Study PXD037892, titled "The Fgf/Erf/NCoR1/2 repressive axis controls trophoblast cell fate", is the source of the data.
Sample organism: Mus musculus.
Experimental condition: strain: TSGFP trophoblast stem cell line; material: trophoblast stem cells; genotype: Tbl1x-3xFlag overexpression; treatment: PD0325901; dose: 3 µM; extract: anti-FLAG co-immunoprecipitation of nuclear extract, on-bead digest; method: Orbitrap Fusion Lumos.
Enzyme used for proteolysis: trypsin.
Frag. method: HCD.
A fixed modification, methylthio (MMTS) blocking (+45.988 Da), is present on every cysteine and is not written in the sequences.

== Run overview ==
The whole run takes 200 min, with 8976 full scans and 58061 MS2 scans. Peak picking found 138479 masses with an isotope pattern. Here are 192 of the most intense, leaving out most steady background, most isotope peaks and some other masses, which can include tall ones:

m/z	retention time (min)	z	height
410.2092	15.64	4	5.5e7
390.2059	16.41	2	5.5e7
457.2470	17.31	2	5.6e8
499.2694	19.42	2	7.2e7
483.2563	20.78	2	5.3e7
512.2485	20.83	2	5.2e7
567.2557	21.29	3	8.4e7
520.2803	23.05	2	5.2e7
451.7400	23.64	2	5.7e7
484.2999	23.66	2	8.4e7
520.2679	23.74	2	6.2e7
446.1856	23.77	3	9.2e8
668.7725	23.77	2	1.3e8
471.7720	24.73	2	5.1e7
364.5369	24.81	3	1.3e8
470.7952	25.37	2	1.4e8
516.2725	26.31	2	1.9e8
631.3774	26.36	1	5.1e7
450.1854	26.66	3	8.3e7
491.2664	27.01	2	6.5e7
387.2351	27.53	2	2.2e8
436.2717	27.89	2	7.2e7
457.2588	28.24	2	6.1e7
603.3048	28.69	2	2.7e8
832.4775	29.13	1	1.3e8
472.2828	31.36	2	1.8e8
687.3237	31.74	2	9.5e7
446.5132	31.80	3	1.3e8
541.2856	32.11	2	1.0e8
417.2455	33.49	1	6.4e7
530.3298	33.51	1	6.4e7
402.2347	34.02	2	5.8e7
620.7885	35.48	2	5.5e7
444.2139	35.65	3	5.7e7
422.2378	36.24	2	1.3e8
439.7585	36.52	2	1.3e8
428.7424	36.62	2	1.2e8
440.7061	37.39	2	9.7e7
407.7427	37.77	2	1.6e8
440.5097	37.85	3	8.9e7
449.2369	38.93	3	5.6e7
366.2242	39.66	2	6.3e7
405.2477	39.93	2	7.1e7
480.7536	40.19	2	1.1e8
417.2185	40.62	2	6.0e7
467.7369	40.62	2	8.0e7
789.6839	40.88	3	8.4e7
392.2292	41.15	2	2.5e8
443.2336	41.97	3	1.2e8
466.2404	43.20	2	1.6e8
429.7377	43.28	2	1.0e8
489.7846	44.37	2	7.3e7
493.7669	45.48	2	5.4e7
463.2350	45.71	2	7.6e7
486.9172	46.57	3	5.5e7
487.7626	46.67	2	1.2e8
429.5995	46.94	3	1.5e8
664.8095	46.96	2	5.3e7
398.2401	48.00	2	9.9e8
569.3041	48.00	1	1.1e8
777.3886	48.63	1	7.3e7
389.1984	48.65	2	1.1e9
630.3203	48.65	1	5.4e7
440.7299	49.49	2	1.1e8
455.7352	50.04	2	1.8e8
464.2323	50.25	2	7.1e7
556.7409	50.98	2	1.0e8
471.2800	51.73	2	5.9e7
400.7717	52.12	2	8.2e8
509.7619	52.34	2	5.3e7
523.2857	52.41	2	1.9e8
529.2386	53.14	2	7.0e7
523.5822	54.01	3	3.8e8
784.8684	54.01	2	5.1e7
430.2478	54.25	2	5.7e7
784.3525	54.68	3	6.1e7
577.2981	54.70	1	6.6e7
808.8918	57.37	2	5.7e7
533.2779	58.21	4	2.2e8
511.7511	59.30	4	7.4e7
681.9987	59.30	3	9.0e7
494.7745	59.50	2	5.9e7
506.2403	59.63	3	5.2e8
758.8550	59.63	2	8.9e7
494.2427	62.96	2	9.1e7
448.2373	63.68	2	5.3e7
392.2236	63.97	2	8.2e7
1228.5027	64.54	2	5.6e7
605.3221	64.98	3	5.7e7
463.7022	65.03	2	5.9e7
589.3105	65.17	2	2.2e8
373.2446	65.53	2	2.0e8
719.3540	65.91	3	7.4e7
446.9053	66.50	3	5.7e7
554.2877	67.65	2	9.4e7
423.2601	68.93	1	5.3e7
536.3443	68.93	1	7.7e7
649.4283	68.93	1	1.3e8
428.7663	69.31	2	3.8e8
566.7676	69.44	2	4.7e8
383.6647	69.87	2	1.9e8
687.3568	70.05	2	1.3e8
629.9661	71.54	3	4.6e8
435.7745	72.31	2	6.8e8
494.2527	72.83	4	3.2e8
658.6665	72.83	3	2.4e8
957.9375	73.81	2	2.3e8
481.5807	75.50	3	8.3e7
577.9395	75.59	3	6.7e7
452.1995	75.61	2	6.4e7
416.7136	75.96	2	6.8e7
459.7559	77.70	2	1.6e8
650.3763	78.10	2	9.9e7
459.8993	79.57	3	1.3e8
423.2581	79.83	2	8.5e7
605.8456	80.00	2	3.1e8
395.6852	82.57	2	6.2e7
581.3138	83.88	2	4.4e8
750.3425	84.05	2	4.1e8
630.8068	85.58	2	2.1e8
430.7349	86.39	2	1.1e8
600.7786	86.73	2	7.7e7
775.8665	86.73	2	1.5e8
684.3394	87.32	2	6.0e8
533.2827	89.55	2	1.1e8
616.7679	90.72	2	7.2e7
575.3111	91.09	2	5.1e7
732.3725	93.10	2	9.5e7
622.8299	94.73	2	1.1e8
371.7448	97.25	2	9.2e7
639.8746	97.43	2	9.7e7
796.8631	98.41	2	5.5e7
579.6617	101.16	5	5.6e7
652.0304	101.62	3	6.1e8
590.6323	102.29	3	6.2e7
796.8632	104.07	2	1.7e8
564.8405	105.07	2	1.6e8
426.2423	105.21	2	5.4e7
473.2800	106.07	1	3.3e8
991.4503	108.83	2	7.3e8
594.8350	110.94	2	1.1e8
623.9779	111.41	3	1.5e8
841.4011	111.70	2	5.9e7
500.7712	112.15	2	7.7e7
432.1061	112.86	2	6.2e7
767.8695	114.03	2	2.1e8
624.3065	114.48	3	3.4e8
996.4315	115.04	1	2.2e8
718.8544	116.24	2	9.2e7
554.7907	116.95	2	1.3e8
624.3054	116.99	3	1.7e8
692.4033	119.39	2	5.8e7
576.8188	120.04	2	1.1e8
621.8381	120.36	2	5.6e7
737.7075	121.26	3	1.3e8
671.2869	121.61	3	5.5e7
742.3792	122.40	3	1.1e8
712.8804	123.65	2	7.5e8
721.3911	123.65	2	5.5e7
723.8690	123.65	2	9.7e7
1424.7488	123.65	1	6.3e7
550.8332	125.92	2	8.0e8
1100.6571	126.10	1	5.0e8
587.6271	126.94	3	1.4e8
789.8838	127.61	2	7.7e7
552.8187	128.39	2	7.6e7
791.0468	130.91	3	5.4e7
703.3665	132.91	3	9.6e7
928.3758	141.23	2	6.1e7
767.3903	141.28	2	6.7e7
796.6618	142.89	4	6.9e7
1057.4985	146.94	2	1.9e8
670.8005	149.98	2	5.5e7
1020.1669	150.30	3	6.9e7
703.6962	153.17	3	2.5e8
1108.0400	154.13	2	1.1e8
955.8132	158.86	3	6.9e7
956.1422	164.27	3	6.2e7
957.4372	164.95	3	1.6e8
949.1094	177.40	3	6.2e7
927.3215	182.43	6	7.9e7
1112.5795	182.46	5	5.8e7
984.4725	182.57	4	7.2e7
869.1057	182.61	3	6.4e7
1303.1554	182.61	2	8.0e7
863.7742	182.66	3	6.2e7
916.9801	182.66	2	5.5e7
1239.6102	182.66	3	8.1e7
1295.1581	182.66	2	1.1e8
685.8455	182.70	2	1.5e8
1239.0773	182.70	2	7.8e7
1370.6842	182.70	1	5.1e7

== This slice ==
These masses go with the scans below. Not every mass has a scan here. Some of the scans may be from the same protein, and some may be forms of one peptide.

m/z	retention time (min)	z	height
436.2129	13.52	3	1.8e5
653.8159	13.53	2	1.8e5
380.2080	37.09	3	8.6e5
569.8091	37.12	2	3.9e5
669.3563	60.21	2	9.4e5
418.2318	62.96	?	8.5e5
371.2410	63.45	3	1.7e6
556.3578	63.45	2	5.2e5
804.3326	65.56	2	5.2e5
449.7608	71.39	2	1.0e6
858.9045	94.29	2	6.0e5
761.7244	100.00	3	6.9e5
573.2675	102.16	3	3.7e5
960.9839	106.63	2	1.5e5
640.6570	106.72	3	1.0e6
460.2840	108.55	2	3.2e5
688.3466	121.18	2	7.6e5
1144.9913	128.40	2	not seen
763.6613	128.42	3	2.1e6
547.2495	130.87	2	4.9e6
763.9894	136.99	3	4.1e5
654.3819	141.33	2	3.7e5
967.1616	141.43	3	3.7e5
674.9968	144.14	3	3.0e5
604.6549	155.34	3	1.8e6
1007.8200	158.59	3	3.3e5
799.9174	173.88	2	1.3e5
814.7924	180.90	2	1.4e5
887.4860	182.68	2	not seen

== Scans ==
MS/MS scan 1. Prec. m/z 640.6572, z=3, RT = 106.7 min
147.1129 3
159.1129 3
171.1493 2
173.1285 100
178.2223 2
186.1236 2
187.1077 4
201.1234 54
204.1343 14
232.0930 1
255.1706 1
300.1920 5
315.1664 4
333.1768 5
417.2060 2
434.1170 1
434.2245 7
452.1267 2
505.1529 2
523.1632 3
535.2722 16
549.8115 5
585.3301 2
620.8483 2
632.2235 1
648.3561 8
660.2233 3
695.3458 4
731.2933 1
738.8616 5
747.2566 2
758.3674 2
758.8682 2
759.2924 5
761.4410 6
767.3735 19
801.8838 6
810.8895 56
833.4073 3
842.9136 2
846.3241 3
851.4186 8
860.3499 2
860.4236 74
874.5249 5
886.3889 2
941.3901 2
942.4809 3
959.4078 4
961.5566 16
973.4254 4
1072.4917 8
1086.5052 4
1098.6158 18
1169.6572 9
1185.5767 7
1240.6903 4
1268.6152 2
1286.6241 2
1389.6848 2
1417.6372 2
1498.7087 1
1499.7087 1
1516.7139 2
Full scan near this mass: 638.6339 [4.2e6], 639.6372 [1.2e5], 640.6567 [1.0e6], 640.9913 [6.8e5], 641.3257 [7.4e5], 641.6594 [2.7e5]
Ion assignments: 147.1129 [y1], 173.1285 [a2], 186.1236 [y2-H2O], 187.1077 [y2-NH3], 201.1234 [b2], 204.1343 [y2], 232.0930 [internal-SGS], 300.1920 [b3], 315.1664 [y3-H2O], 333.1768 [y3], 434.2245 [y4], 535.2722 [y5], 549.8115 [y10 2+], 585.3301 [y11 2+], 620.8483 [y12 2+], 648.3561 [y6], 695.3458 [y13 2+], 738.8616 [y14 2+], 758.3674 [y15-H2O 2+], 758.8682 [y15-H2O 2+ iso1], 761.4410 [y7], 767.3735 [y15 2+], 801.8838 [y16-H2O 2+], 810.8895 [y16 2+], 851.4186 [y17-H2O 2+], 860.4236 [y17 2+], 874.5249 [y8], 941.3901 [b10-H2O], 959.4078 [b10], 961.5566 [y9], 1098.6158 [y10], 1169.6572 [y11], 1240.6903 [y12], 1389.6848 [y13], 1516.7139 [y15-NH3]
Candidate: TVVSGSCAAHSLLITTEGK (secure, 99%)
Protein: Protein RCC2 (Rcc2, Q8BK67)

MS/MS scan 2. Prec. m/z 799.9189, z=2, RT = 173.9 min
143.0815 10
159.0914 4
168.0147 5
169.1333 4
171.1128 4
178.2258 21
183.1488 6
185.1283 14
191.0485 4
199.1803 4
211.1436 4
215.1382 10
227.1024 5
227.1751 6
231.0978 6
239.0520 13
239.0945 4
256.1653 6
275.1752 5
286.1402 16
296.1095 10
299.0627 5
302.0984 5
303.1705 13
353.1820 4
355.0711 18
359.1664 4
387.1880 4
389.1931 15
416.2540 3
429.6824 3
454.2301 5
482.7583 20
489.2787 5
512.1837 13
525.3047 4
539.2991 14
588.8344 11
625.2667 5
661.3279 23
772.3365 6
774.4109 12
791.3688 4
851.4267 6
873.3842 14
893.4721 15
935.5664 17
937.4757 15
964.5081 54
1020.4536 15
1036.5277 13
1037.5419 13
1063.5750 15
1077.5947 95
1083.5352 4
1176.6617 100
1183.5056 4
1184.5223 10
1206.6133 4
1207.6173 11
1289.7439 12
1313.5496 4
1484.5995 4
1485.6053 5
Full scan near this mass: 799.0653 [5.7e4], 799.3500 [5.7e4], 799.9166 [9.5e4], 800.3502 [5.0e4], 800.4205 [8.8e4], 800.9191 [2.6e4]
Ion assignments: 143.0815 [internal-AA], 168.0147 [y1], 185.1283 [internal-AL], 199.1803 [a2], 227.1751 [b2], 239.0520 [y2], 256.1653 [internal-LAA], 482.7583 [b9 2+], 539.2991 [b10 2+], 588.8344 [b11 2+], 893.4721 [b8], 964.5081 [b9], 1077.5947 [b10], 1176.6617 [b11], 1289.7439 [b12]
Candidate: LIEALSHEAIVLAAC (secure, 99%)
Protein: Protein RCC2 (Rcc2, Q8BK67)

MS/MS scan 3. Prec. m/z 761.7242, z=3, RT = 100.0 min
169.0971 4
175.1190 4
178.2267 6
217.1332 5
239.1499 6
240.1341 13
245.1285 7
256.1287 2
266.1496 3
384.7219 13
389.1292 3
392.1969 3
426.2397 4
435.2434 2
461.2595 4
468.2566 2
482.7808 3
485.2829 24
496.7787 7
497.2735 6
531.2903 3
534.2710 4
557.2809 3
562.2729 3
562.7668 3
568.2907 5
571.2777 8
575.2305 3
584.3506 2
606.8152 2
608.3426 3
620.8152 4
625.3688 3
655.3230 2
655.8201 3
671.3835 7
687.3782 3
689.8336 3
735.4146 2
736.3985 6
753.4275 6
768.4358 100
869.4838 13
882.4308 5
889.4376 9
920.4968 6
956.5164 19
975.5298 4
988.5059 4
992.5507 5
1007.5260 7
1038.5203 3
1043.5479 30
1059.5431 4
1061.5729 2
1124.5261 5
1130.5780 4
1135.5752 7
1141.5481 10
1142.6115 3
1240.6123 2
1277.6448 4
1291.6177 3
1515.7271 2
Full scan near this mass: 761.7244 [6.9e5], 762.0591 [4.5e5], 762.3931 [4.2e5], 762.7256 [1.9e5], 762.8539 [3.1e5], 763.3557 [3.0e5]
Ion assignments: 169.0971 [b3-NH3 2+], 175.1190 [y1], 239.1499 [b2-H2O], 240.1341 [b2-NH3], 256.1287 [internal-PTG], 384.7219 [y8 2+], 389.1292 [internal-PAAC], 426.2397 [y9-H2O 2+], 435.2434 [y9 2+], 461.2595 [b10 2+], 468.2566 [y5-NH3], 485.2829 [y5], 496.7787 [b11 2+], 497.2735 [internal-PTGIGA], 562.2729 [b12-H2O 2+], 562.7668 [b12-NH3 2+], 571.2777 [b12 2+], 575.2305 [internal-PAACVS], 584.3506 [y6], 608.3426 [b6-NH3], 620.8152 [b13 2+], 625.3688 [b6], 655.3230 [b14-H2O 2+], 655.8201 [b14-NH3 2+], 671.3835 [y7], 735.4146 [b8-H2O], 736.3985 [b8-NH3], 753.4275 [b8], 768.4358 [y8], 869.4838 [y9], 956.5164 [y10], 975.5298 [b11-NH3], 992.5507 [b11], 1043.5479 [y11], 1124.5261 [b12-NH3], 1141.5481 [b12], 1142.6115 [y12], 1240.6123 [b13], 1291.6177 [y13], 1515.7271 [b16]
Candidate: QKPTGIGAPAACVSSTPSVPAAAR (secure, 99%)
Protein: Symplekin (Sympk, Q80X82)

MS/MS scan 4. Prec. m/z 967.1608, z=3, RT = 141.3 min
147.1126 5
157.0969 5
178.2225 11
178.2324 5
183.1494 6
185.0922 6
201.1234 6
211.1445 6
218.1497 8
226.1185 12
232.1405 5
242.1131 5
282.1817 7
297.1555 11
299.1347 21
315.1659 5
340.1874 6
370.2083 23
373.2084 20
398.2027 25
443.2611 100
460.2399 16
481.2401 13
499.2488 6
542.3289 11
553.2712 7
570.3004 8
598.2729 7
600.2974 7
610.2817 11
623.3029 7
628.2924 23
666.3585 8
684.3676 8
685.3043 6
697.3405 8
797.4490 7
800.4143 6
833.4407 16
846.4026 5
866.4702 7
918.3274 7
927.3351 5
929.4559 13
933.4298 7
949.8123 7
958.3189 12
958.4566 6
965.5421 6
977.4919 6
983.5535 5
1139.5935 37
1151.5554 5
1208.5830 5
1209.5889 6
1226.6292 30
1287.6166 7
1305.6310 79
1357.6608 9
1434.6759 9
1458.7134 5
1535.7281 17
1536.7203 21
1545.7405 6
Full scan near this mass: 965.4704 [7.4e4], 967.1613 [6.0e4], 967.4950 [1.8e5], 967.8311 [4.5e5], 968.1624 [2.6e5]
Ion assignments: 147.1126 [y1], 201.1234 [b2], 218.1497 [y2], 282.1817 [b3-H2O], 297.1555 [internal-PQA], 315.1659 [internal-SVQ], 340.1874 [internal-PLE], 370.2083 [internal-GQAI], 443.2611 [y4], 542.3289 [y5], 570.3004 [y10 2+], 598.2729 [internal-PLEEE], 666.3585 [b7-H2O], 684.3676 [b7], 697.3405 [internal-PLEEEV], 797.4490 [b8], 800.4143 [y7], 866.4702 [b9-H2O], 929.4559 [y8], 965.5421 [b10-H2O], 983.5535 [b10], 1139.5935 [y10], 1209.5889 [y11-NH3], 1226.6292 [y11], 1357.6608 [y12], 1458.7134 [y13], 1545.7405 [y14]
Candidate: LSVQGQAISVVGSQSTMSPLEEEVPQAK (secure, 99%)
Protein: Symplekin (Sympk, Q80X82)

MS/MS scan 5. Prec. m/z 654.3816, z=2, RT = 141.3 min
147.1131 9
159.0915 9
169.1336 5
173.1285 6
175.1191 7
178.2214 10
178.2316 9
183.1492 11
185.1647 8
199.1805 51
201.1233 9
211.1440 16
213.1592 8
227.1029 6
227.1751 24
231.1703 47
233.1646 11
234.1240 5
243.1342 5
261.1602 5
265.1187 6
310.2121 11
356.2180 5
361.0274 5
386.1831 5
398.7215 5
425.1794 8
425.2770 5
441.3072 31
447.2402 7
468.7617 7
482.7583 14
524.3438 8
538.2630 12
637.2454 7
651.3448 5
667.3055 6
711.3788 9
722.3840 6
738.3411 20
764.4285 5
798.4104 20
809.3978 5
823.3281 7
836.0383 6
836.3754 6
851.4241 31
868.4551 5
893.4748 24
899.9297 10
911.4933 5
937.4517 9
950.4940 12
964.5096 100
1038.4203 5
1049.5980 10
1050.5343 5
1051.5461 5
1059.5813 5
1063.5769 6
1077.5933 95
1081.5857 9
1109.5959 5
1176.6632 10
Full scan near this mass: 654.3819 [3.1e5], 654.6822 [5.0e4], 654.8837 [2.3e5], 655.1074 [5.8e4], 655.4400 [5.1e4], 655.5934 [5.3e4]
Against scan 2, this peptide measures about 291.07 Da lighter. Shared peaks include scan 2's b2, b8, b9, b9 2+, b10 and b11.
Ion assignments: 173.1285 [internal-LS-CO], 199.1805 [a2], 201.1233 [internal-LS], 213.1592 [y2-H2O], 227.1751 [b2], 231.1703 [y2], 243.1342 [internal-IE], 356.2180 [b3], 425.1794 [internal-SHEA], 447.2402 [b8 2+], 482.7583 [b9 2+], 764.4285 [b7], 893.4748 [b8], 964.5096 [b9], 1049.5980 [a10], 1059.5813 [b10-H2O], 1063.5769 [y10-H2O], 1077.5933 [b10], 1081.5857 [y10], 1176.6632 [b11]
Candidate: LIEALSHEAIVL (secure, 99%)
Protein: Protein RCC2 (Rcc2, Q8BK67)

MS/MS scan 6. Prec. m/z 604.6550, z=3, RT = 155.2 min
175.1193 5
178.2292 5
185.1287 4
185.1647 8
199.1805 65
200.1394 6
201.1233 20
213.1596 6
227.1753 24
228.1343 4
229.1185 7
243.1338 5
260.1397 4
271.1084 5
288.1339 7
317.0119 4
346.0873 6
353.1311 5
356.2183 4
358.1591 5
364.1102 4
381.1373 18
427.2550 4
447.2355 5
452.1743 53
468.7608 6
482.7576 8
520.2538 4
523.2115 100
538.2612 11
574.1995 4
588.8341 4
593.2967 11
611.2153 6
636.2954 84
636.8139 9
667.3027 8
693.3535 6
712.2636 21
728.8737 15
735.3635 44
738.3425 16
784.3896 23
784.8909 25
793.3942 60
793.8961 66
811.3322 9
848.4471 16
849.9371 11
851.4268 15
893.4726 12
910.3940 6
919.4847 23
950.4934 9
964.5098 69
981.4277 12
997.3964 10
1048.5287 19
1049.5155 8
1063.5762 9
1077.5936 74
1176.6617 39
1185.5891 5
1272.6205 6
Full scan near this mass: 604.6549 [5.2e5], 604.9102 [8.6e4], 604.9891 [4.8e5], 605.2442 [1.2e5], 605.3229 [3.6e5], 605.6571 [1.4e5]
Against scan 2, the neutral mass is about 213.12 Da heavier. Recurring here: scan 2's b2, b8, b9, b9 2+, b10, b11 and b11 2+. Shifted by that mass: that scan's y1 to 381.1373 (y3 here), y2 to 452.1743 (y4 here).
Ion assignments: 175.1193 [y1], 185.1287 [internal-AL], 185.1647 [internal-IV-CO], 199.1805 [a2], 201.1233 [internal-LS], 213.1596 [internal-IV], 227.1753 [b2], 243.1338 [internal-IE], 356.2183 [b3], 364.1102 [y3-NH3], 381.1373 [y3], 427.2550 [b4], 447.2355 [b8 2+], 452.1743 [y4], 482.7576 [b9 2+], 523.2115 [y5], 588.8341 [b11 2+], 593.2967 [y11 2+], 636.2954 [y6], 636.8139 [y12 2+], 693.3535 [y13 2+], 728.8737 [y14 2+], 735.3635 [y7], 784.3896 [y15-H2O 2+], 784.8909 [y15-H2O 2+ iso1], 793.3942 [y15 2+], 793.8961 [y15 2+ iso1], 848.4471 [y8], 849.9371 [y16 2+], 893.4726 [b8], 919.4847 [y9], 964.5098 [b9], 1048.5287 [y10], 1077.5936 [b10], 1176.6617 [b11], 1185.5891 [y11], 1272.6205 [y12]
Candidate: LIEALSHEAIVLAACGR (secure, 99%)
Protein: Protein RCC2 (Rcc2, Q8BK67)
Looks chimeric with: DIDDDLEGEVTEECGK (3+), giving 229.1185 [b2], 353.1311 [y3], 574.1995 [b5], 611.2153 [y5], 712.2636 [y6], 811.3322 [y7], 997.3964 [y9]

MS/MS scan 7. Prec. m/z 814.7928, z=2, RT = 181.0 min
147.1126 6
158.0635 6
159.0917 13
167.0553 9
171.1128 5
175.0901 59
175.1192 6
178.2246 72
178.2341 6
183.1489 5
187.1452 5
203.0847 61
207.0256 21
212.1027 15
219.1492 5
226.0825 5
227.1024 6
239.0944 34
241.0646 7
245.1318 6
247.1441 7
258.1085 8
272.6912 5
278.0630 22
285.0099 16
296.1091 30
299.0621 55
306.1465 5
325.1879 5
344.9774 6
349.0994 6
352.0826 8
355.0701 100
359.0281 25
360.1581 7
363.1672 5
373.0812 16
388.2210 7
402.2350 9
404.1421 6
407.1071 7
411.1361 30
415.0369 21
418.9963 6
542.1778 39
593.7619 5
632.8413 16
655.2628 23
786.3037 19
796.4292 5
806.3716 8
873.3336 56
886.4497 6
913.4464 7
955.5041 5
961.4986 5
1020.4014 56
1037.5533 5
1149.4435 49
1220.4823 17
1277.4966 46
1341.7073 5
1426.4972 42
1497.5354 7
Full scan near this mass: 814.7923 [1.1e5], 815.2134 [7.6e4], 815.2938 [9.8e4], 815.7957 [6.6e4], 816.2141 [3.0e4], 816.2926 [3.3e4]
Ion assignments: 147.1126 [y1], 175.0901 [a2], 203.0847 [b2], 207.0256 [internal-CG], 245.1318 [internal-ML], 258.1085 [internal-GAE], 278.0630 [internal-ACG], 296.1091 [y2], 349.0994 [internal-ACGA], 352.0826 [b3], 360.1581 [internal-LMD], 407.1071 [internal-CGAE], 411.1361 [y3], 542.1778 [y4], 655.2628 [y5], 786.3037 [y6], 873.3336 [y7], 1020.4014 [y8], 1149.4435 [y9], 1220.4823 [y10], 1277.4966 [y11], 1426.4972 [y12], 1497.5354 [y13]
Candidate: MACGAEFSMLMDCK (secure, 99%)
Protein: Protein RCC2 (Rcc2, Q8BK67)

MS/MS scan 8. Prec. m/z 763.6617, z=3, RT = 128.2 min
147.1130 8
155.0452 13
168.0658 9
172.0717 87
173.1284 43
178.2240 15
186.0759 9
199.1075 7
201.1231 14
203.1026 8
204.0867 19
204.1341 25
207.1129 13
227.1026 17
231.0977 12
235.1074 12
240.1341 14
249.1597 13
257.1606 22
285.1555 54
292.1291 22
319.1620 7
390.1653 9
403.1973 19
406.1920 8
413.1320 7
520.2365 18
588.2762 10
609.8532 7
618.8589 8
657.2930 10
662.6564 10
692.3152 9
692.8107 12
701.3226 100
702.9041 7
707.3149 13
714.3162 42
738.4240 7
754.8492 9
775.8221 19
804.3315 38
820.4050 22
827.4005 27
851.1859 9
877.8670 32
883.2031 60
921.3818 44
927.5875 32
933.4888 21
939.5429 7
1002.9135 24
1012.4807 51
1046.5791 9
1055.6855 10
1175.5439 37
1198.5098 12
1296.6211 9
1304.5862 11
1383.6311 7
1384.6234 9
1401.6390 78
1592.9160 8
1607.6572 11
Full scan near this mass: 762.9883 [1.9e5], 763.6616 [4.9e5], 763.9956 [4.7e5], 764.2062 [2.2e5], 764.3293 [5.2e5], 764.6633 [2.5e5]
Ion assignments: 147.1130 [y1], 155.0452 [b2-NH3], 172.0717 [b2], 199.1075 [internal-PE-CO], 204.1341 [y2], 207.1129 [internal-SF-CO], 227.1026 [internal-PE], 235.1074 [internal-SF], 257.1606 [a3], 285.1555 [b3], 292.1291 [internal-SFG], 319.1620 [y3], 390.1653 [internal-PEY], 406.1920 [y4], 520.2365 [y5], 588.2762 [y11 2+], 657.2930 [y6], 692.3152 [y13-H2O 2+], 692.8107 [y13-NH3 2+], 701.3226 [y13 2+], 714.3162 [y7], 775.8221 [y14 2+], 804.3315 [y15 2+], 827.4005 [y8], 877.8670 [y16 2+], 921.3818 [y17 2+], 1002.9135 [y18 2+], 1012.4807 [y10], 1175.5439 [y11], 1304.5862 [y12], 1383.6311 [y13-H2O], 1384.6234 [y13-NH3], 1401.6390 [y13], 1607.6572 [y15]
Candidate: GNLYSFGCPEYGQLGHNSDGK (secure, 99%)
Protein: Protein RCC2 (Rcc2, Q8BK67)

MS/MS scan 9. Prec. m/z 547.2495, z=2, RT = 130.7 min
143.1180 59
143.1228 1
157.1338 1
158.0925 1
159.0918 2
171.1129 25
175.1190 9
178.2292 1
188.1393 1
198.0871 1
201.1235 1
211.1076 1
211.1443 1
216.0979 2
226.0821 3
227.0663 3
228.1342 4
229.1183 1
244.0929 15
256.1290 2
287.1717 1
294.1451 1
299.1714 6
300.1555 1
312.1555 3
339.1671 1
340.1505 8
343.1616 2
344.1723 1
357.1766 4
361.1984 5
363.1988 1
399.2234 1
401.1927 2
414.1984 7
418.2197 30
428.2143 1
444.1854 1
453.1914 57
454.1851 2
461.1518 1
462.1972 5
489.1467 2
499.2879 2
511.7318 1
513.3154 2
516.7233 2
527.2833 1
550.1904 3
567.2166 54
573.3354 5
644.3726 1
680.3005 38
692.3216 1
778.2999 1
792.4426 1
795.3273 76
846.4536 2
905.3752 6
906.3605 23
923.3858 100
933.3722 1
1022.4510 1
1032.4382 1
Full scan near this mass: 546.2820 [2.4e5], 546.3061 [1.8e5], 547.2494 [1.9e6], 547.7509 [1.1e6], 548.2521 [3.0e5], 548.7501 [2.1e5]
Ion assignments: 143.1180 [a2], 158.0925 [y1-NH3], 159.0918 [imm(W)], 171.1129 [b2], 175.1190 [y1], 201.1235 [internal-DL-CO], 216.0979 [internal-QD-CO], 228.1342 [internal-VQ], 229.1183 [internal-DL], 244.0929 [internal-QD], 299.1714 [b3], 343.1616 [internal-VQD], 344.1723 [y2-NH3], 357.1766 [internal-QDL], 361.1984 [y2], 401.1927 [y3-NH3], 414.1984 [b4], 418.2197 [y3], 453.1914 [y7-H2O 2+], 462.1972 [y7 2+], 499.2879 [a5], 511.7318 [y8 2+], 527.2833 [b5], 550.1904 [y4-NH3], 567.2166 [y4], 680.3005 [y5], 778.2999 [y6-NH3], 795.3273 [y6], 905.3752 [y7-H2O], 906.3605 [y7-NH3], 923.3858 [y7], 1022.4510 [y8]
Candidate: AVQDLCGWR (secure, 99%)
Protein: Protein RCC2 (Rcc2, Q8BK67)

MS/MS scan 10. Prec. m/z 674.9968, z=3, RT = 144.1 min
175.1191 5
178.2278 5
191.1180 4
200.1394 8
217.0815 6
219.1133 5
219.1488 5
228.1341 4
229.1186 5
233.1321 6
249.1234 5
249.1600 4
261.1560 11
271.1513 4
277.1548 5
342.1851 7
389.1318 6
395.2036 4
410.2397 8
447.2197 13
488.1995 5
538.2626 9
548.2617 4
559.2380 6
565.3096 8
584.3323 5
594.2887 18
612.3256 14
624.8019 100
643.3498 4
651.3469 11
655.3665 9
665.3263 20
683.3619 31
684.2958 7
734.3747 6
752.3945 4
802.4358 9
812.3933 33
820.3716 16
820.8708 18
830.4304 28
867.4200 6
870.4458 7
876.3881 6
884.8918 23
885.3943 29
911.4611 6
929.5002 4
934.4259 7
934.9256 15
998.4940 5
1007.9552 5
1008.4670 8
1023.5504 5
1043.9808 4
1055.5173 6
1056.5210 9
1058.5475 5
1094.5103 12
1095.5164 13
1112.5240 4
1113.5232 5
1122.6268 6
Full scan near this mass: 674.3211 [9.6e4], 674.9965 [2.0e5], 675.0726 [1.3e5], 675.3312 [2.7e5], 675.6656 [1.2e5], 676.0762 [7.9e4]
Ion assignments: 261.1560 [y2], 447.2197 [y4], 538.2626 [b5], 594.2887 [y5], 651.3469 [b6], 665.3263 [y6], 752.3945 [b7], 812.3933 [y7], 867.4200 [b8], 911.4611 [y8], 998.4940 [y9], 1008.4670 [b10-NH3], 1055.5173 [y10], 1094.5103 [b11-H2O], 1095.5164 [b11-H2O iso1], 1112.5240 [b11]
Candidate: N[Deamidated]HTLALTDTGSVFAFGENK (probable, 95%)
Protein: Protein RCC2 (Rcc2, Q8BK67)

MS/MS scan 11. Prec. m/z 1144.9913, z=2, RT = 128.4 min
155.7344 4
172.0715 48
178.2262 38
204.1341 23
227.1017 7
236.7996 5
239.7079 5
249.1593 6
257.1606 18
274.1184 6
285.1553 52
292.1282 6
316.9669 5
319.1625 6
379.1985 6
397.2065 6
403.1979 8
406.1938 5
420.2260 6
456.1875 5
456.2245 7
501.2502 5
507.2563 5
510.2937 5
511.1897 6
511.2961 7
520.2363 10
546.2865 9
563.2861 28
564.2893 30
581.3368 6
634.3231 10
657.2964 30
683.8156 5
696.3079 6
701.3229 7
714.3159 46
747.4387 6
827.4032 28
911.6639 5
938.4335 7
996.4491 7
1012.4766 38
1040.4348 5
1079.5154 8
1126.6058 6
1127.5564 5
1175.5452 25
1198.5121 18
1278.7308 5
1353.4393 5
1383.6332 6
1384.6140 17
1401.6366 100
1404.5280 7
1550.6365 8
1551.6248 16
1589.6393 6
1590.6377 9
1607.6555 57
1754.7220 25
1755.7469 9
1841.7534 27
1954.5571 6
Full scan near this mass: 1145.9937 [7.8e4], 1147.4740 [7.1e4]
The same neutral mass as scan 8, in a different charge state and at about the same time. Shared peaks include scan 8's y6, y7, y8, y10, y11, y13, y13 2+ and y15.
Ion assignments: 172.0715 [b2], 204.1341 [y2], 227.1017 [internal-PE], 257.1606 [a3], 274.1184 [internal-SFG-H2O], 285.1553 [b3], 292.1282 [internal-SFG], 319.1625 [y3], 406.1938 [y4], 520.2363 [y5], 657.2964 [y6], 696.3079 [y7-H2O], 701.3229 [y13 2+], 714.3159 [y7], 827.4032 [y8], 938.4335 [y9-NH3], 1012.4766 [y10], 1175.5452 [y11], 1383.6332 [y13-H2O], 1384.6140 [y13-NH3], 1401.6366 [y13], 1550.6365 [y14], 1589.6393 [y15-H2O], 1590.6377 [y15-NH3], 1607.6555 [y15], 1754.7220 [y16], 1841.7534 [y17]
Candidate: GNLYSFGCPEYGQLGHNSDGK (secure, 99%)
Protein: Protein RCC2 (Rcc2, Q8BK67)

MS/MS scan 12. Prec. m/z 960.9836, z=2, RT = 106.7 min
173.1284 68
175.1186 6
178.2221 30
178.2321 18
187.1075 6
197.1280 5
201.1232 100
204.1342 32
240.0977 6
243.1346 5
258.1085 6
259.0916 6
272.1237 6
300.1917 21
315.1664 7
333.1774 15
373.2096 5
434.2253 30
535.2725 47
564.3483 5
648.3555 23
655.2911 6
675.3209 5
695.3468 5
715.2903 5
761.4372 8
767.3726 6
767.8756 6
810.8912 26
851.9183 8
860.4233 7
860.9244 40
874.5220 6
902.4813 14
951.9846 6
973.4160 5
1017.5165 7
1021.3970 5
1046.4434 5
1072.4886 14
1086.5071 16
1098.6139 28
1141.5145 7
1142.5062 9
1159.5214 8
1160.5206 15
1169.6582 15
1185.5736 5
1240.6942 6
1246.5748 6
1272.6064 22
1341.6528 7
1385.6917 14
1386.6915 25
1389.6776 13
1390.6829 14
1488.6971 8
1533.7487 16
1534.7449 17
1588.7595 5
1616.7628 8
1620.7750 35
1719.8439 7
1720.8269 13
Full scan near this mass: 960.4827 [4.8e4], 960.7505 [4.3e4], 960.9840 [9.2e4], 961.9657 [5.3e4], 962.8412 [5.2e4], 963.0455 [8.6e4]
Ion assignments: 173.1284 [a2], 187.1075 [y2-NH3], 201.1232 [b2], 204.1342 [y2], 300.1917 [b3], 315.1664 [y3-H2O], 333.1774 [y3], 434.2253 [y4], 535.2725 [y5], 648.3555 [y6], 695.3468 [y13 2+], 761.4372 [y7], 767.3726 [y15 2+], 767.8756 [y15 2+ iso1], 810.8912 [y16 2+], 851.9183 [y17-NH3 2+], 860.4233 [y17 2+], 860.9244 [y17 2+ iso1], 874.5220 [y8], 1046.4434 [b11], 1098.6139 [y10], 1141.5145 [b12-H2O], 1159.5214 [b12], 1160.5206 [b12 iso1], 1169.6582 [y11], 1240.6942 [y12], 1272.6064 [b13], 1385.6917 [b14], 1386.6915 [b14 iso1], 1389.6776 [y13], 1390.6829 [y13 iso1], 1533.7487 [y15], 1534.7449 [y15 iso1], 1620.7750 [y16], 1719.8439 [y17]
Candidate: TVVSGSCAAHSLLITTEGK isolated at M+1 (secure, 99%)
Protein: Protein RCC2 (Rcc2, Q8BK67)

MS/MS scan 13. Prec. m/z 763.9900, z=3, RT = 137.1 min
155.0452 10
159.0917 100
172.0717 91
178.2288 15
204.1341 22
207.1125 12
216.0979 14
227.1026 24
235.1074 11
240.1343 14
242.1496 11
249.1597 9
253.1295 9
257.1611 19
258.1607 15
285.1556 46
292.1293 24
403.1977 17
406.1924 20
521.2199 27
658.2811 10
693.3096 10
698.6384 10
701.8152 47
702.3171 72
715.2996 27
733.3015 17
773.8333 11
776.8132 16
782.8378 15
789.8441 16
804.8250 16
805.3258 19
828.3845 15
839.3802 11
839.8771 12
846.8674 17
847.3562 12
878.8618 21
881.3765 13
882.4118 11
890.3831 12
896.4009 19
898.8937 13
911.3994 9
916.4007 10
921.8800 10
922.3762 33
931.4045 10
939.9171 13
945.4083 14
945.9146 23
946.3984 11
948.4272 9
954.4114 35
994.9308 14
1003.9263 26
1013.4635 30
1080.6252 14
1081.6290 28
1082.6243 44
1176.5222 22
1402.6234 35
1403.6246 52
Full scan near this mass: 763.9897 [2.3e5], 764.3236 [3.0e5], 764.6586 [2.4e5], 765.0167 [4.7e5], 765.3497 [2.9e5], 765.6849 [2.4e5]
Against scan 11, the neutral mass is about 0.98 Da heavier. The peaks in common include that scan's b2, b3, y2 and y4. Shifted by that mass: that scan's y5 to 521.2199, y6 to 658.2811, y7 to 715.2996, y8 to 828.3845, y10 to 1013.4635.
Ion assignments: 155.0452 [b2-NH3], 172.0717 [b2], 204.1341 [y2], 257.1611 [a3], 285.1556 [b3], 292.1293 [internal-SFG], 406.1924 [y4], 521.2199 [y5], 658.2811 [y6], 701.8152 [y13 2+], 702.3171 [y13 2+ iso1], 715.2996 [y7], 804.8250 [y15 2+], 805.3258 [y15 2+ iso1], 828.3845 [y8], 921.8800 [y17 2+], 1013.4635 [y10], 1176.5222 [y11], 1402.6234 [y13], 1403.6246 [y13 iso1]
Candidate: GNLYSFGCPEYGQLGHN[Deamidated]SDGK (secure, 99%)
Protein: Protein RCC2 (Rcc2, Q8BK67)

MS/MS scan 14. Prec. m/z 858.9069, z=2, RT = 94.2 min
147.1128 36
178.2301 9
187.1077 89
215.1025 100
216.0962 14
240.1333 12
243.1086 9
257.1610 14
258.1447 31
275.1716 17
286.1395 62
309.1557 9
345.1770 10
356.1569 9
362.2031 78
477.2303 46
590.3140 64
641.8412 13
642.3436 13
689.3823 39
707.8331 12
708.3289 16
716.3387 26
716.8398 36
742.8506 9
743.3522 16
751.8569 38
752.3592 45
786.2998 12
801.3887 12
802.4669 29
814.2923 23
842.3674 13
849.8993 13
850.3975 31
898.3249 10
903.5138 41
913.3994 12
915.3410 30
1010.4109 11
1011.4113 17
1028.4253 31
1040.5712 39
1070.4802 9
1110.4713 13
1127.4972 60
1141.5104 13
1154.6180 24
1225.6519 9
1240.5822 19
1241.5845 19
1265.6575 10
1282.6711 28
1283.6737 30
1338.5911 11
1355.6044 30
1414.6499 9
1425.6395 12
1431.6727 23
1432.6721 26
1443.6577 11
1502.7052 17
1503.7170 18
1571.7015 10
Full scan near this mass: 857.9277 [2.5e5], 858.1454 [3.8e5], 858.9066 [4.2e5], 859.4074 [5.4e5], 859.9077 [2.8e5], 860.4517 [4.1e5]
Ion assignments: 147.1128 [y1], 187.1077 [a2], 215.1025 [b2], 216.0962 [internal-SQ], 243.1086 [internal-GAN], 257.1610 [y2-H2O], 258.1447 [a3], 275.1716 [y2], 286.1395 [b3], 345.1770 [y3-NH3], 362.2031 [y3], 477.2303 [y4], 590.3140 [y5], 641.8412 [y12 2+], 642.3436 [y12 2+ iso1], 689.3823 [y6], 716.3387 [y13 2+], 716.8398 [y13 2+ iso1], 742.8506 [y14-H2O 2+], 743.3522 [y14-H2O 2+ iso1], 751.8569 [y14 2+], 752.3592 [y14 2+ iso1], 786.2998 [a8], 801.3887 [y15 2+], 802.4669 [y7], 814.2923 [b8], 849.8993 [prec-H2O 2+], 850.3975 [prec-NH3 2+], 898.3249 [b9-NH3], 903.5138 [y8], 915.3410 [b9], 1010.4109 [b10-H2O], 1028.4253 [b10], 1040.5712 [y9], 1110.4713 [b11-NH3], 1127.4972 [b11], 1154.6180 [y10], 1225.6519 [y11], 1240.5822 [b12], 1241.5845 [b12 iso1], 1265.6575 [y12-NH3], 1282.6711 [y12], 1283.6737 [y12 iso1], 1338.5911 [b13-NH3], 1355.6044 [b13], 1414.6499 [y13-NH3], 1431.6727 [y13], 1432.6721 [y13 iso1], 1502.7052 [y14], 1503.7170 [y14 iso1]
Candidate: DVACGANHTLVLDSQK (secure, 99%)
Protein: Protein RCC2 (Rcc2, Q8BK67)

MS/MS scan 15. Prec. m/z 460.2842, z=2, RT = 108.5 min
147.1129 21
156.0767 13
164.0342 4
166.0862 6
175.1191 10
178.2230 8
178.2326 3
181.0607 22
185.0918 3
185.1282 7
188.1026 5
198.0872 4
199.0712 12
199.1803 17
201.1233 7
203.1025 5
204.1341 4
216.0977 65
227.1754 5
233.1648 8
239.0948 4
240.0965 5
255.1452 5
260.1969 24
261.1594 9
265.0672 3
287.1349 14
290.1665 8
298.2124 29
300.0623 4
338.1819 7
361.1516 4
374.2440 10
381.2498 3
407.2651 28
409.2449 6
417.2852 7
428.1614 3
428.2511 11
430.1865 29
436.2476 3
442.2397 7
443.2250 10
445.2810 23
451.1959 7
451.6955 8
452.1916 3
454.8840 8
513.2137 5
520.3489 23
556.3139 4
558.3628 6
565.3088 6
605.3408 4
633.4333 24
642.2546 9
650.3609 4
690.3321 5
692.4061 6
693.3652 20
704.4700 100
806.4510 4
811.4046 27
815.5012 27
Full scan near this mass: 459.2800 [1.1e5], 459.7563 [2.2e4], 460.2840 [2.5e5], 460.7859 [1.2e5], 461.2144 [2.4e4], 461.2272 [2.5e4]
Ion assignments: 147.1129 [y1], 185.1282 [internal-AL], 188.1026 [a2], 198.0872 [b2-H2O], 199.0712 [b2-NH3], 199.1803 [internal-LL-CO], 216.0977 [b2], 227.1754 [internal-LL], 233.1648 [internal-LF-CO], 260.1969 [y2], 261.1594 [internal-LF], 287.1349 [b3], 298.2124 [internal-ALL], 374.2440 [internal-LLF], 407.2651 [y3], 445.2810 [internal-ALLF], 520.3489 [y4], 633.4333 [y5], 704.4700 [y6], 815.5012 [y7-NH3]
Candidate: SQALLFIK (secure, 99%)
Protein: Symplekin (Sympk, Q80X82)

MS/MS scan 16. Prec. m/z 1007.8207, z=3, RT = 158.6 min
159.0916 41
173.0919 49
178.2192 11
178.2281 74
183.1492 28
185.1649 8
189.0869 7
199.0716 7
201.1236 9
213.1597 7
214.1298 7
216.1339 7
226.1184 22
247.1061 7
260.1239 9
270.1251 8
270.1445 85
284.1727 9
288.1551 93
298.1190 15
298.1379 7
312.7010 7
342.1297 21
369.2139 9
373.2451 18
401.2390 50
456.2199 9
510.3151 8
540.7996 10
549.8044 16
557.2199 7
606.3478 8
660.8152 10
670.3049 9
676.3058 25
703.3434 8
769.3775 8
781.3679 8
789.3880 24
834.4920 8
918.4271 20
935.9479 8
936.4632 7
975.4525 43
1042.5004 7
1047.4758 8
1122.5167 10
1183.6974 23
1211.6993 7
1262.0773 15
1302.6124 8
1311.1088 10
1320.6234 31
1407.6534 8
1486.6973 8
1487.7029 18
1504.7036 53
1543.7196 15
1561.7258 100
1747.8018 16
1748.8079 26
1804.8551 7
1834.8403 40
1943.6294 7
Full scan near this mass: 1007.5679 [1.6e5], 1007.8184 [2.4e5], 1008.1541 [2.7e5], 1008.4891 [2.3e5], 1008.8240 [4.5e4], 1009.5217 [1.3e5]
Ion assignments: 159.0916 [imm(W)], 185.1649 [internal-IV-CO], 189.0869 [internal-ST], 201.1236 [internal-SI], 213.1597 [internal-IV], 270.1445 [b3-H2O], 284.1727 [y2], 288.1551 [b3], 373.2451 [a4], 401.2390 [b4], 456.2199 [y4], 660.8152 [y12 2+], 676.3058 [y6], 781.3679 [y15 2+], 789.3880 [y7], 918.4271 [y8], 975.4525 [y9], 1122.5167 [y10], 1302.6124 [y12-H2O], 1311.1088 [y25 2+], 1320.6234 [y12], 1407.6534 [y13], 1486.6973 [y14-H2O], 1504.7036 [y14], 1543.7196 [y15-H2O], 1561.7258 [y15], 1747.8018 [y16], 1748.8079 [y16 iso1], 1834.8403 [y17]
Candidate: SSIIVAADESTISWGPSPTFGELGYGDHK (secure, 99%)
Protein: Protein RCC2 (Rcc2, Q8BK67)

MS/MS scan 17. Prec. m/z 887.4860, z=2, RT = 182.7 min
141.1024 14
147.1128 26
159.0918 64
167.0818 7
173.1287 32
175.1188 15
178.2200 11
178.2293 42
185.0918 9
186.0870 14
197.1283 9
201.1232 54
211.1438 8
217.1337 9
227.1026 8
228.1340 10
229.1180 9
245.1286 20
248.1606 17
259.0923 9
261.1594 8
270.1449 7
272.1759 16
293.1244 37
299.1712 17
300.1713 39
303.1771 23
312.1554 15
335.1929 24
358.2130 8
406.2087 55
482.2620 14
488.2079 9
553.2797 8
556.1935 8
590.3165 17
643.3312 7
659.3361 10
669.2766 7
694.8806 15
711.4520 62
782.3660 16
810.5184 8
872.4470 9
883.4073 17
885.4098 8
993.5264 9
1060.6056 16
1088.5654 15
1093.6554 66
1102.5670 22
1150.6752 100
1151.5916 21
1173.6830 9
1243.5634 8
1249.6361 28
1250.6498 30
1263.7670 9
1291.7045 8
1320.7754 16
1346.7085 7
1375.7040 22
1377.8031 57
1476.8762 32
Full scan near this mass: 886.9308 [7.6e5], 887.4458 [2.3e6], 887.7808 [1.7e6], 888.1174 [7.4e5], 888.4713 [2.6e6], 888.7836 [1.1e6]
Ion assignments: 159.0918 [imm(W)], 175.1188 [y1], 186.0870 [b2], 299.1712 [b3], 1102.5670 [y10], 1249.6361 [y11], 1250.6498 [y11 iso1]
Candidate: GQLLIFGATNWDLIGR (outside chance, 35%)
Protein: Protein RCC2 (Rcc2, Q8BK67), if the peptide is right

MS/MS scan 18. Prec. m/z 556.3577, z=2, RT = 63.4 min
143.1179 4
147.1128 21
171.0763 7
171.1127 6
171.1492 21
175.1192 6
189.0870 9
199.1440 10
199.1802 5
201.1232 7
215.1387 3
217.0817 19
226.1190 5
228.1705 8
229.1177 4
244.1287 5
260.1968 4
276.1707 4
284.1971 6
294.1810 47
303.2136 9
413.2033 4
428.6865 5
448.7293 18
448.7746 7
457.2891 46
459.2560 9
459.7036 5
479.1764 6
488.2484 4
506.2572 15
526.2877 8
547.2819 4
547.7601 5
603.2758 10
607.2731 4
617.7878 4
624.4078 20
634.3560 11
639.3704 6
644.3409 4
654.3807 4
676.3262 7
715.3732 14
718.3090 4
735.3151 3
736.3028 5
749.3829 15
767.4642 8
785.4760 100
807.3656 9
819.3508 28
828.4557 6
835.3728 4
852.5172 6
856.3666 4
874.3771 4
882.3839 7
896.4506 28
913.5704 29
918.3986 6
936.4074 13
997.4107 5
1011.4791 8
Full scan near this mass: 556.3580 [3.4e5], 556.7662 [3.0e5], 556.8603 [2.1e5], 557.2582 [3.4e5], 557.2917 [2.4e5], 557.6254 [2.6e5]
Ion assignments: 147.1128 [y1], 171.1492 [a2], 199.1440 [b2], 260.1968 [y2], 413.2033 [internal-PESV], 448.7746 [y8-NH3 2+], 457.2891 [y8 2+], 526.2877 [internal-PESVL], 639.3704 [internal-PESVLI], 767.4642 [y7-H2O], 785.4760 [y7], 852.5172 [b8], 913.5704 [y8]
Candidate: VVKPESVLIK (probable, 90%)
Protein: Symplekin (Sympk, Q80X82)
Looks chimeric with: TDFDKPDFK (2+), giving 217.0817 [b2], 294.1810 [y2], 479.1764 [b4], 506.2572 [y4], 607.2731 [b5], 634.3560 [y5], 749.3829 [y6], 819.3508 [b7], 896.4506 [y7], 1011.4791 [y8]

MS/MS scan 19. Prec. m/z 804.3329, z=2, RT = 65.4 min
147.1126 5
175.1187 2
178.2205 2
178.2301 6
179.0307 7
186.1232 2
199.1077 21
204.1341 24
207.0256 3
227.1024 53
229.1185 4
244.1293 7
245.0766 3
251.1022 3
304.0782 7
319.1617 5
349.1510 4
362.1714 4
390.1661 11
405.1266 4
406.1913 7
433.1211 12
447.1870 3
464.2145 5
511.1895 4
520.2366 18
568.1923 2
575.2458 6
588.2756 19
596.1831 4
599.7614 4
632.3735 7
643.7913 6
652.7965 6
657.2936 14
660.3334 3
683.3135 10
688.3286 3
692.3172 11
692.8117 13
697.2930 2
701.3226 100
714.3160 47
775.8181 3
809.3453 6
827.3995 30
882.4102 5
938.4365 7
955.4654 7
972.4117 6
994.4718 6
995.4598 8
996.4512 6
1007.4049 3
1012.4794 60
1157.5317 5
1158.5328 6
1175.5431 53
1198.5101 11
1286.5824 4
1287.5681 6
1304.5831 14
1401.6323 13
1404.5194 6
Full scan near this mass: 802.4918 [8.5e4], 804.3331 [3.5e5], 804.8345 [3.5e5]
Against scan 8, this peptide measures about 681.31 Da lighter. Recurring here: that scan's y8, y10, y11, y11 2+, y12, y13, y13 2+ and y14 2+.
Ion assignments: 147.1126 [y1], 179.0307 [a2], 186.1232 [y2-H2O], 199.1077 [internal-PE-CO], 204.1341 [y2], 207.0256 [b2], 227.1024 [internal-PE], 304.0782 [b3], 319.1617 [y3], 349.1510 [y7-NH3 2+], 390.1661 [internal-PEY], 405.1266 [a4], 406.1913 [y4], 433.1211 [b4], 447.1870 [internal-PEYG], 520.2366 [y5], 568.1923 [a5], 575.2458 [internal-PEYGQ], 588.2756 [y11 2+], 596.1831 [b5], 643.7913 [y12-H2O 2+], 652.7965 [y12 2+], 657.2936 [y6], 688.3286 [internal-PEYGQL], 692.3172 [y13-H2O 2+], 692.8117 [y13-NH3 2+], 697.2930 [y7-NH3], 701.3226 [y13 2+], 714.3160 [y7], 775.8181 [y14 2+], 827.3995 [y8], 938.4365 [y9-NH3], 955.4654 [y9], 994.4718 [y10-H2O], 995.4598 [y10-NH3], 1012.4794 [y10], 1157.5317 [y11-H2O], 1158.5328 [y11-H2O iso1], 1175.5431 [y11], 1286.5824 [y12-H2O], 1287.5681 [y12-NH3], 1304.5831 [y12], 1401.6323 [y13], 1404.5194 [b13]
Candidate: GCPEYGQLGHNSDGK (secure, 99%)
Protein: Protein RCC2 (Rcc2, Q8BK67)

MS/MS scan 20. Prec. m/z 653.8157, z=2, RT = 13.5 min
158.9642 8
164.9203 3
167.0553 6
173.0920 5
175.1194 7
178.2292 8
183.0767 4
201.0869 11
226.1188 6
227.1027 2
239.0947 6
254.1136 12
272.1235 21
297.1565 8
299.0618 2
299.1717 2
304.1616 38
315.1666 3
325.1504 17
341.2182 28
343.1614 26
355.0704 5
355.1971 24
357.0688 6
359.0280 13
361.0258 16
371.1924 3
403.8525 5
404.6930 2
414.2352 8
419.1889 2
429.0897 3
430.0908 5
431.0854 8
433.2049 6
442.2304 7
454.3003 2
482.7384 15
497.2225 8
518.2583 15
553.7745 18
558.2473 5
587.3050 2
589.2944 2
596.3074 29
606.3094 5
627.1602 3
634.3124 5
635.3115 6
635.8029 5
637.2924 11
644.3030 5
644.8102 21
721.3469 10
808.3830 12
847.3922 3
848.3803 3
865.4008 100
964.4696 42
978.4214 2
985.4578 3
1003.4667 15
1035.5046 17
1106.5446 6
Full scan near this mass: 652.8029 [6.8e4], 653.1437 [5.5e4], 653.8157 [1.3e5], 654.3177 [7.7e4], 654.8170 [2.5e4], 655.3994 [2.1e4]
Ion assignments: 173.0920 [a2], 175.1194 [y1], 183.0767 [b2-H2O], 201.0869 [b2], 254.1136 [b3-H2O], 272.1235 [b3], 299.1717 [internal-AAVG], 304.1616 [y2], 315.1666 [a4], 325.1504 [b4-H2O], 343.1614 [b4], 404.6930 [y7 2+], 414.2352 [a5], 419.1889 [y3], 433.2049 [y8 2+], 442.2304 [b5], 482.7384 [y9 2+], 518.2583 [y10 2+], 553.7745 [y11 2+], 558.2473 [b12-NH3 2+], 589.2944 [y12 2+], 634.3124 [y5], 644.8102 [prec-H2O 2+], 721.3469 [y6], 808.3830 [y7], 847.3922 [y8-H2O], 848.3803 [y8-NH3], 865.4008 [y8], 964.4696 [y9], 985.4578 [b11-H2O], 1003.4667 [b11], 1035.5046 [y10], 1106.5446 [y11]
Candidate: EAAAVGSSSKDER (secure, 99%)
Protein: Symplekin (Sympk, Q80X82)

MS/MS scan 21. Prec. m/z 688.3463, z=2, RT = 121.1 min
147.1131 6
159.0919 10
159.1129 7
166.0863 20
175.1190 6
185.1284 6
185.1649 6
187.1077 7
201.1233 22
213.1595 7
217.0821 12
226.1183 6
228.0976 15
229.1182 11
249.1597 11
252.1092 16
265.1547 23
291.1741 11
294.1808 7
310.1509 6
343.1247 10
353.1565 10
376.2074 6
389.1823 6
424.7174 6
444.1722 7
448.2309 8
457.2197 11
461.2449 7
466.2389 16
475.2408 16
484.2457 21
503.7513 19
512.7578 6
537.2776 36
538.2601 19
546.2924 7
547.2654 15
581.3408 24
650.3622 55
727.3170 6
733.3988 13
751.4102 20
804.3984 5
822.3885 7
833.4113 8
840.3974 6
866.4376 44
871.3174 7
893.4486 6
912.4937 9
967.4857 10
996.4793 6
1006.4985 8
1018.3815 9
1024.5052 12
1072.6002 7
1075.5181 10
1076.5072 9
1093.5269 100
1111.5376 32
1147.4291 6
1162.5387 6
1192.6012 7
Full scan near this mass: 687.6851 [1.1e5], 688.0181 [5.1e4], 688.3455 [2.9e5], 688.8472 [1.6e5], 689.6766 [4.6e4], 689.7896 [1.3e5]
Ion assignments: 159.1129 [internal-SV-CO], 166.0863 [y1], 185.1284 [internal-LA], 187.1077 [internal-SV], 217.0821 [internal-TD], 252.1092 [b2], 265.1547 [y2], 353.1565 [b3], 376.2074 [b7 2+], 424.7174 [b8-H2O 2+], 448.2309 [b4-H2O], 466.2389 [b4], 475.2408 [b9-H2O 2+], 484.2457 [b9 2+], 503.7513 [b10-H2O 2+], 512.7578 [b10 2+], 537.2776 [b5], 547.2654 [b11-H2O 2+], 650.3622 [b6], 733.3988 [b7-H2O], 751.4102 [b7], 866.4376 [b8], 967.4857 [b9], 1006.4985 [b10-H2O], 1024.5052 [b10], 1093.5269 [b11-H2O], 1111.5376 [b11], 1192.6012 [b12-H2O]
Candidate: NHTLALTDTGSVF (secure, 99%)
Protein: Protein RCC2 (Rcc2, Q8BK67)

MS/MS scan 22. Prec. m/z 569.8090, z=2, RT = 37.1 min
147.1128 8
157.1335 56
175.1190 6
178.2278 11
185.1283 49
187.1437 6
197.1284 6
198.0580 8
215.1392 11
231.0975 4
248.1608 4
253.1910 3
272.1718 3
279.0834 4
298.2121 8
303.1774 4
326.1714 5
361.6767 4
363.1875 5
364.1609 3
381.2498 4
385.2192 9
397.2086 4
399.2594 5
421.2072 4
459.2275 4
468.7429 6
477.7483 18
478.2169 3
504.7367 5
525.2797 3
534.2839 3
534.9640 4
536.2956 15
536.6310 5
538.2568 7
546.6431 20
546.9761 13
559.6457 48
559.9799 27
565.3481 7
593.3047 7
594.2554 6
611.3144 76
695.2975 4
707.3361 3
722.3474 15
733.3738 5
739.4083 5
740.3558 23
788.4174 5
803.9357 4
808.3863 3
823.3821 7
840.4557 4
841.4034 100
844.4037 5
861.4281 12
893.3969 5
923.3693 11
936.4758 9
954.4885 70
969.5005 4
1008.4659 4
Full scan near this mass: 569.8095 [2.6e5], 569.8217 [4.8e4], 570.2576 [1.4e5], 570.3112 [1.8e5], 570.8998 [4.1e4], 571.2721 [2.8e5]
Ion assignments: 147.1128 [y1], 157.1335 [a2], 185.1283 [b2], 187.1437 [internal-IT-CO], 197.1284 [internal-IT-H2O], 215.1392 [internal-IT], 231.0975 [internal-TE], 248.1608 [y2], 298.2121 [b3], 361.6767 [y6-H2O 2+], 364.1609 [internal-PEH], 381.2498 [b4-H2O], 385.2192 [y3], 399.2594 [b4], 421.2072 [y7 2+], 468.7429 [y8-H2O 2+], 477.7483 [y8 2+], 525.2797 [y9-H2O 2+], 593.3047 [y5-H2O], 611.3144 [y5], 722.3474 [y6-H2O], 740.3558 [y6], 841.4034 [y7], 936.4758 [y8-H2O], 954.4885 [y8]
Candidate: AIITEPEHTK (secure, 99%)
Protein: Protein RCC2 (Rcc2, Q8BK67)

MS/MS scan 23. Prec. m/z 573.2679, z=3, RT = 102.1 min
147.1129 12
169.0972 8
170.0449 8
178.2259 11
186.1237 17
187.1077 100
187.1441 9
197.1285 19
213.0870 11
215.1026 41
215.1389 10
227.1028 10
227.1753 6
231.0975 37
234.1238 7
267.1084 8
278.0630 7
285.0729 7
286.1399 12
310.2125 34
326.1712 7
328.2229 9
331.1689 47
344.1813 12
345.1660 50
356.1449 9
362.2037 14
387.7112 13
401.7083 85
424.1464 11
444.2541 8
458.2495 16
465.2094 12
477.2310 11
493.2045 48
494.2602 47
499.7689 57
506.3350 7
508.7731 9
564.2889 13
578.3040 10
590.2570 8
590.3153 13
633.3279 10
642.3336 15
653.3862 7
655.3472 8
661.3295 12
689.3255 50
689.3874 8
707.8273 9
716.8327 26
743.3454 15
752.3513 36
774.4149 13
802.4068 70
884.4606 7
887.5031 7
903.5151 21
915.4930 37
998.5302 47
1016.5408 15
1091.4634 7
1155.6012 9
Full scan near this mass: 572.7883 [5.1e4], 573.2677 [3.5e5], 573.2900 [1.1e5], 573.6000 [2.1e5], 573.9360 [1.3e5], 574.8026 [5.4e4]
Against scan 14, this peptide measures about 0.98 Da heavier. The peaks in common include scan 14's b2, b3, y1, y3, y4, y5, y6 and y8. Shifted by that mass, divided by the ion's charge: scan 14's y10 to 1155.6012, y12 2+ to 642.3336, y13 2+ to 716.8327, y14 2+ to 752.3513.
Ion assignments: 147.1129 [y1], 187.1077 [a2], 215.1026 [b2], 278.0630 [internal-ACG], 286.1399 [b3], 362.2037 [y3], 477.2310 [y4], 578.3040 [y10 2+], 590.3153 [y5], 633.3279 [y12-H2O 2+], 642.3336 [y12 2+], 689.3874 [y6], 707.8273 [y13-H2O 2+], 716.8327 [y13 2+], 743.3454 [y14-H2O 2+], 752.3513 [y14 2+], 903.5151 [y8], 1155.6012 [y10]
Candidate: DVACGAN[Deamidated]HTLVLDSQK (secure, 98%)
Protein: Protein RCC2 (Rcc2, Q8BK67)

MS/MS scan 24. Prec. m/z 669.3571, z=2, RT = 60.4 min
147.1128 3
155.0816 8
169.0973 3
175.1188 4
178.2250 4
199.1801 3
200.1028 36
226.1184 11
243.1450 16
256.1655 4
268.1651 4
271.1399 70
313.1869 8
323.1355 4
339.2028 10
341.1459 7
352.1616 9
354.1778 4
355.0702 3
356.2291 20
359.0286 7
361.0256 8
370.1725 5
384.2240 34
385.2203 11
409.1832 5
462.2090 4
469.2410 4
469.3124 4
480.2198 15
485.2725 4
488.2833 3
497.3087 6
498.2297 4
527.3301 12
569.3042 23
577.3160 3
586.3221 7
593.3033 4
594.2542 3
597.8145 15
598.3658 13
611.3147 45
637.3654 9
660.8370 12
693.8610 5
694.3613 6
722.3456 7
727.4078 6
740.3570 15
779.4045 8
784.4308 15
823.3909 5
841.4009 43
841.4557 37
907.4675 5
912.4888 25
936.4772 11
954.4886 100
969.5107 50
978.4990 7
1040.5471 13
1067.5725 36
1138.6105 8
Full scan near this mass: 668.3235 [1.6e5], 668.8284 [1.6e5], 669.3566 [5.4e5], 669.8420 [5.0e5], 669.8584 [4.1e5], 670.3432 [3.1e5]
Against scan 22, this peptide measures about 199.10 Da heavier. Recurring here: scan 22's y1, y3, y5, y6, y7 and y8. Shifted by that mass: scan 22's b2 to 384.2240 (b5 here), b3 to 497.3087 (b6 here).
Ion assignments: 147.1128 [y1], 200.1028 [b3], 243.1450 [a4], 256.1655 [internal-AAI], 271.1399 [b4], 356.2291 [a5], 384.2240 [b5], 385.2203 [y3], 469.3124 [a6], 497.3087 [b6], 593.3033 [y5-H2O], 611.3147 [y5], 660.8370 [prec-NH3 2+], 722.3456 [y6-H2O], 740.3570 [y6], 823.3909 [y7-H2O], 841.4009 [y7], 936.4772 [y8-H2O], 954.4886 [y8], 1067.5725 [y9], 1138.6105 [y10]
Candidate: GAAAIITEPEHTK (secure, 99%)
Protein: Protein RCC2 (Rcc2, Q8BK67)

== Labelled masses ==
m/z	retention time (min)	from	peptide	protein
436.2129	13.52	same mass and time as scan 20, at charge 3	EAAAVGSSSKDER	Sympk
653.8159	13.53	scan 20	EAAAVGSSSKDER	Sympk
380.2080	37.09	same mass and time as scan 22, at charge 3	AIITEPEHTK	Rcc2
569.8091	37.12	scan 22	AIITEPEHTK	Rcc2
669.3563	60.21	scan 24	GAAAIITEPEHTK	Rcc2
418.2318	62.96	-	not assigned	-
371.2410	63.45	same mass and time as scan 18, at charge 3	VVKPESVLIK	Sympk
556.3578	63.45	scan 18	VVKPESVLIK	Sympk
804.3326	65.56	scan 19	GCPEYGQLGHNSDGK	Rcc2
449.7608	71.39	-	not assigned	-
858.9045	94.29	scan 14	DVACGANHTLVLDSQK	Rcc2
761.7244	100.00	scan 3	QKPTGIGAPAACVSSTPSVPAAAR	Sympk
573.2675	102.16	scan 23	DVACGAN[Deamidated]HTLVLDSQK	Rcc2
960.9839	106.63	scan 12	TVVSGSCAAHSLLITTEGK isolated at M+1	Rcc2
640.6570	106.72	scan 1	TVVSGSCAAHSLLITTEGK	Rcc2
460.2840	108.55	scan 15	SQALLFIK	Sympk
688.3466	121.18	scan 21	NHTLALTDTGSVF	Rcc2
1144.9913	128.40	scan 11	GNLYSFGCPEYGQLGHNSDGK	Rcc2
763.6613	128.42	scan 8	GNLYSFGCPEYGQLGHNSDGK	Rcc2
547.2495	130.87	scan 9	AVQDLCGWR	Rcc2
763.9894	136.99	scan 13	GNLYSFGCPEYGQLGHN[Deamidated]SDGK	Rcc2
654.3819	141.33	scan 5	LIEALSHEAIVL	Rcc2
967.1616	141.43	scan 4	LSVQGQAISVVGSQSTMSPLEEEVPQAK	Sympk
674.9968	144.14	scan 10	N[Deamidated]HTLALTDTGSVFAFGENK	Rcc2
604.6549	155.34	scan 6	LIEALSHEAIVLAACGR	Rcc2
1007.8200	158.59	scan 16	SSIIVAADESTISWGPSPTFGELGYGDHK	Rcc2
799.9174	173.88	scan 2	LIEALSHEAIVLAAC	Rcc2
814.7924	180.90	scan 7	MACGAEFSMLMDCK	Rcc2
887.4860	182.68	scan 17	GQLLIFGATNWDLIGR (only a guess)	Rcc2, if the peptide is right

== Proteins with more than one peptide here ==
- Scans 1, 2, 5, 6, 7, 8, 9, 10, 11, 12, 13, 14, 16, 19, 21, 22, 23 and 24: 14 peptides of Protein RCC2 (Rcc2, Q8BK67). These scans cover residues 78-90, 150-168, 193-228, 257-291, 332-347, 421-429 and 438-466 of its 520 residues. Scan 17 may belong here too.
- Scans 3, 4, 15, 18 and 20: 5 peptides of Symplekin (Sympk, Q80X82). These scans cover residues 481-490, 493-520, 730-737, 1173-1196 and 1247-1259 of its 1288 residues.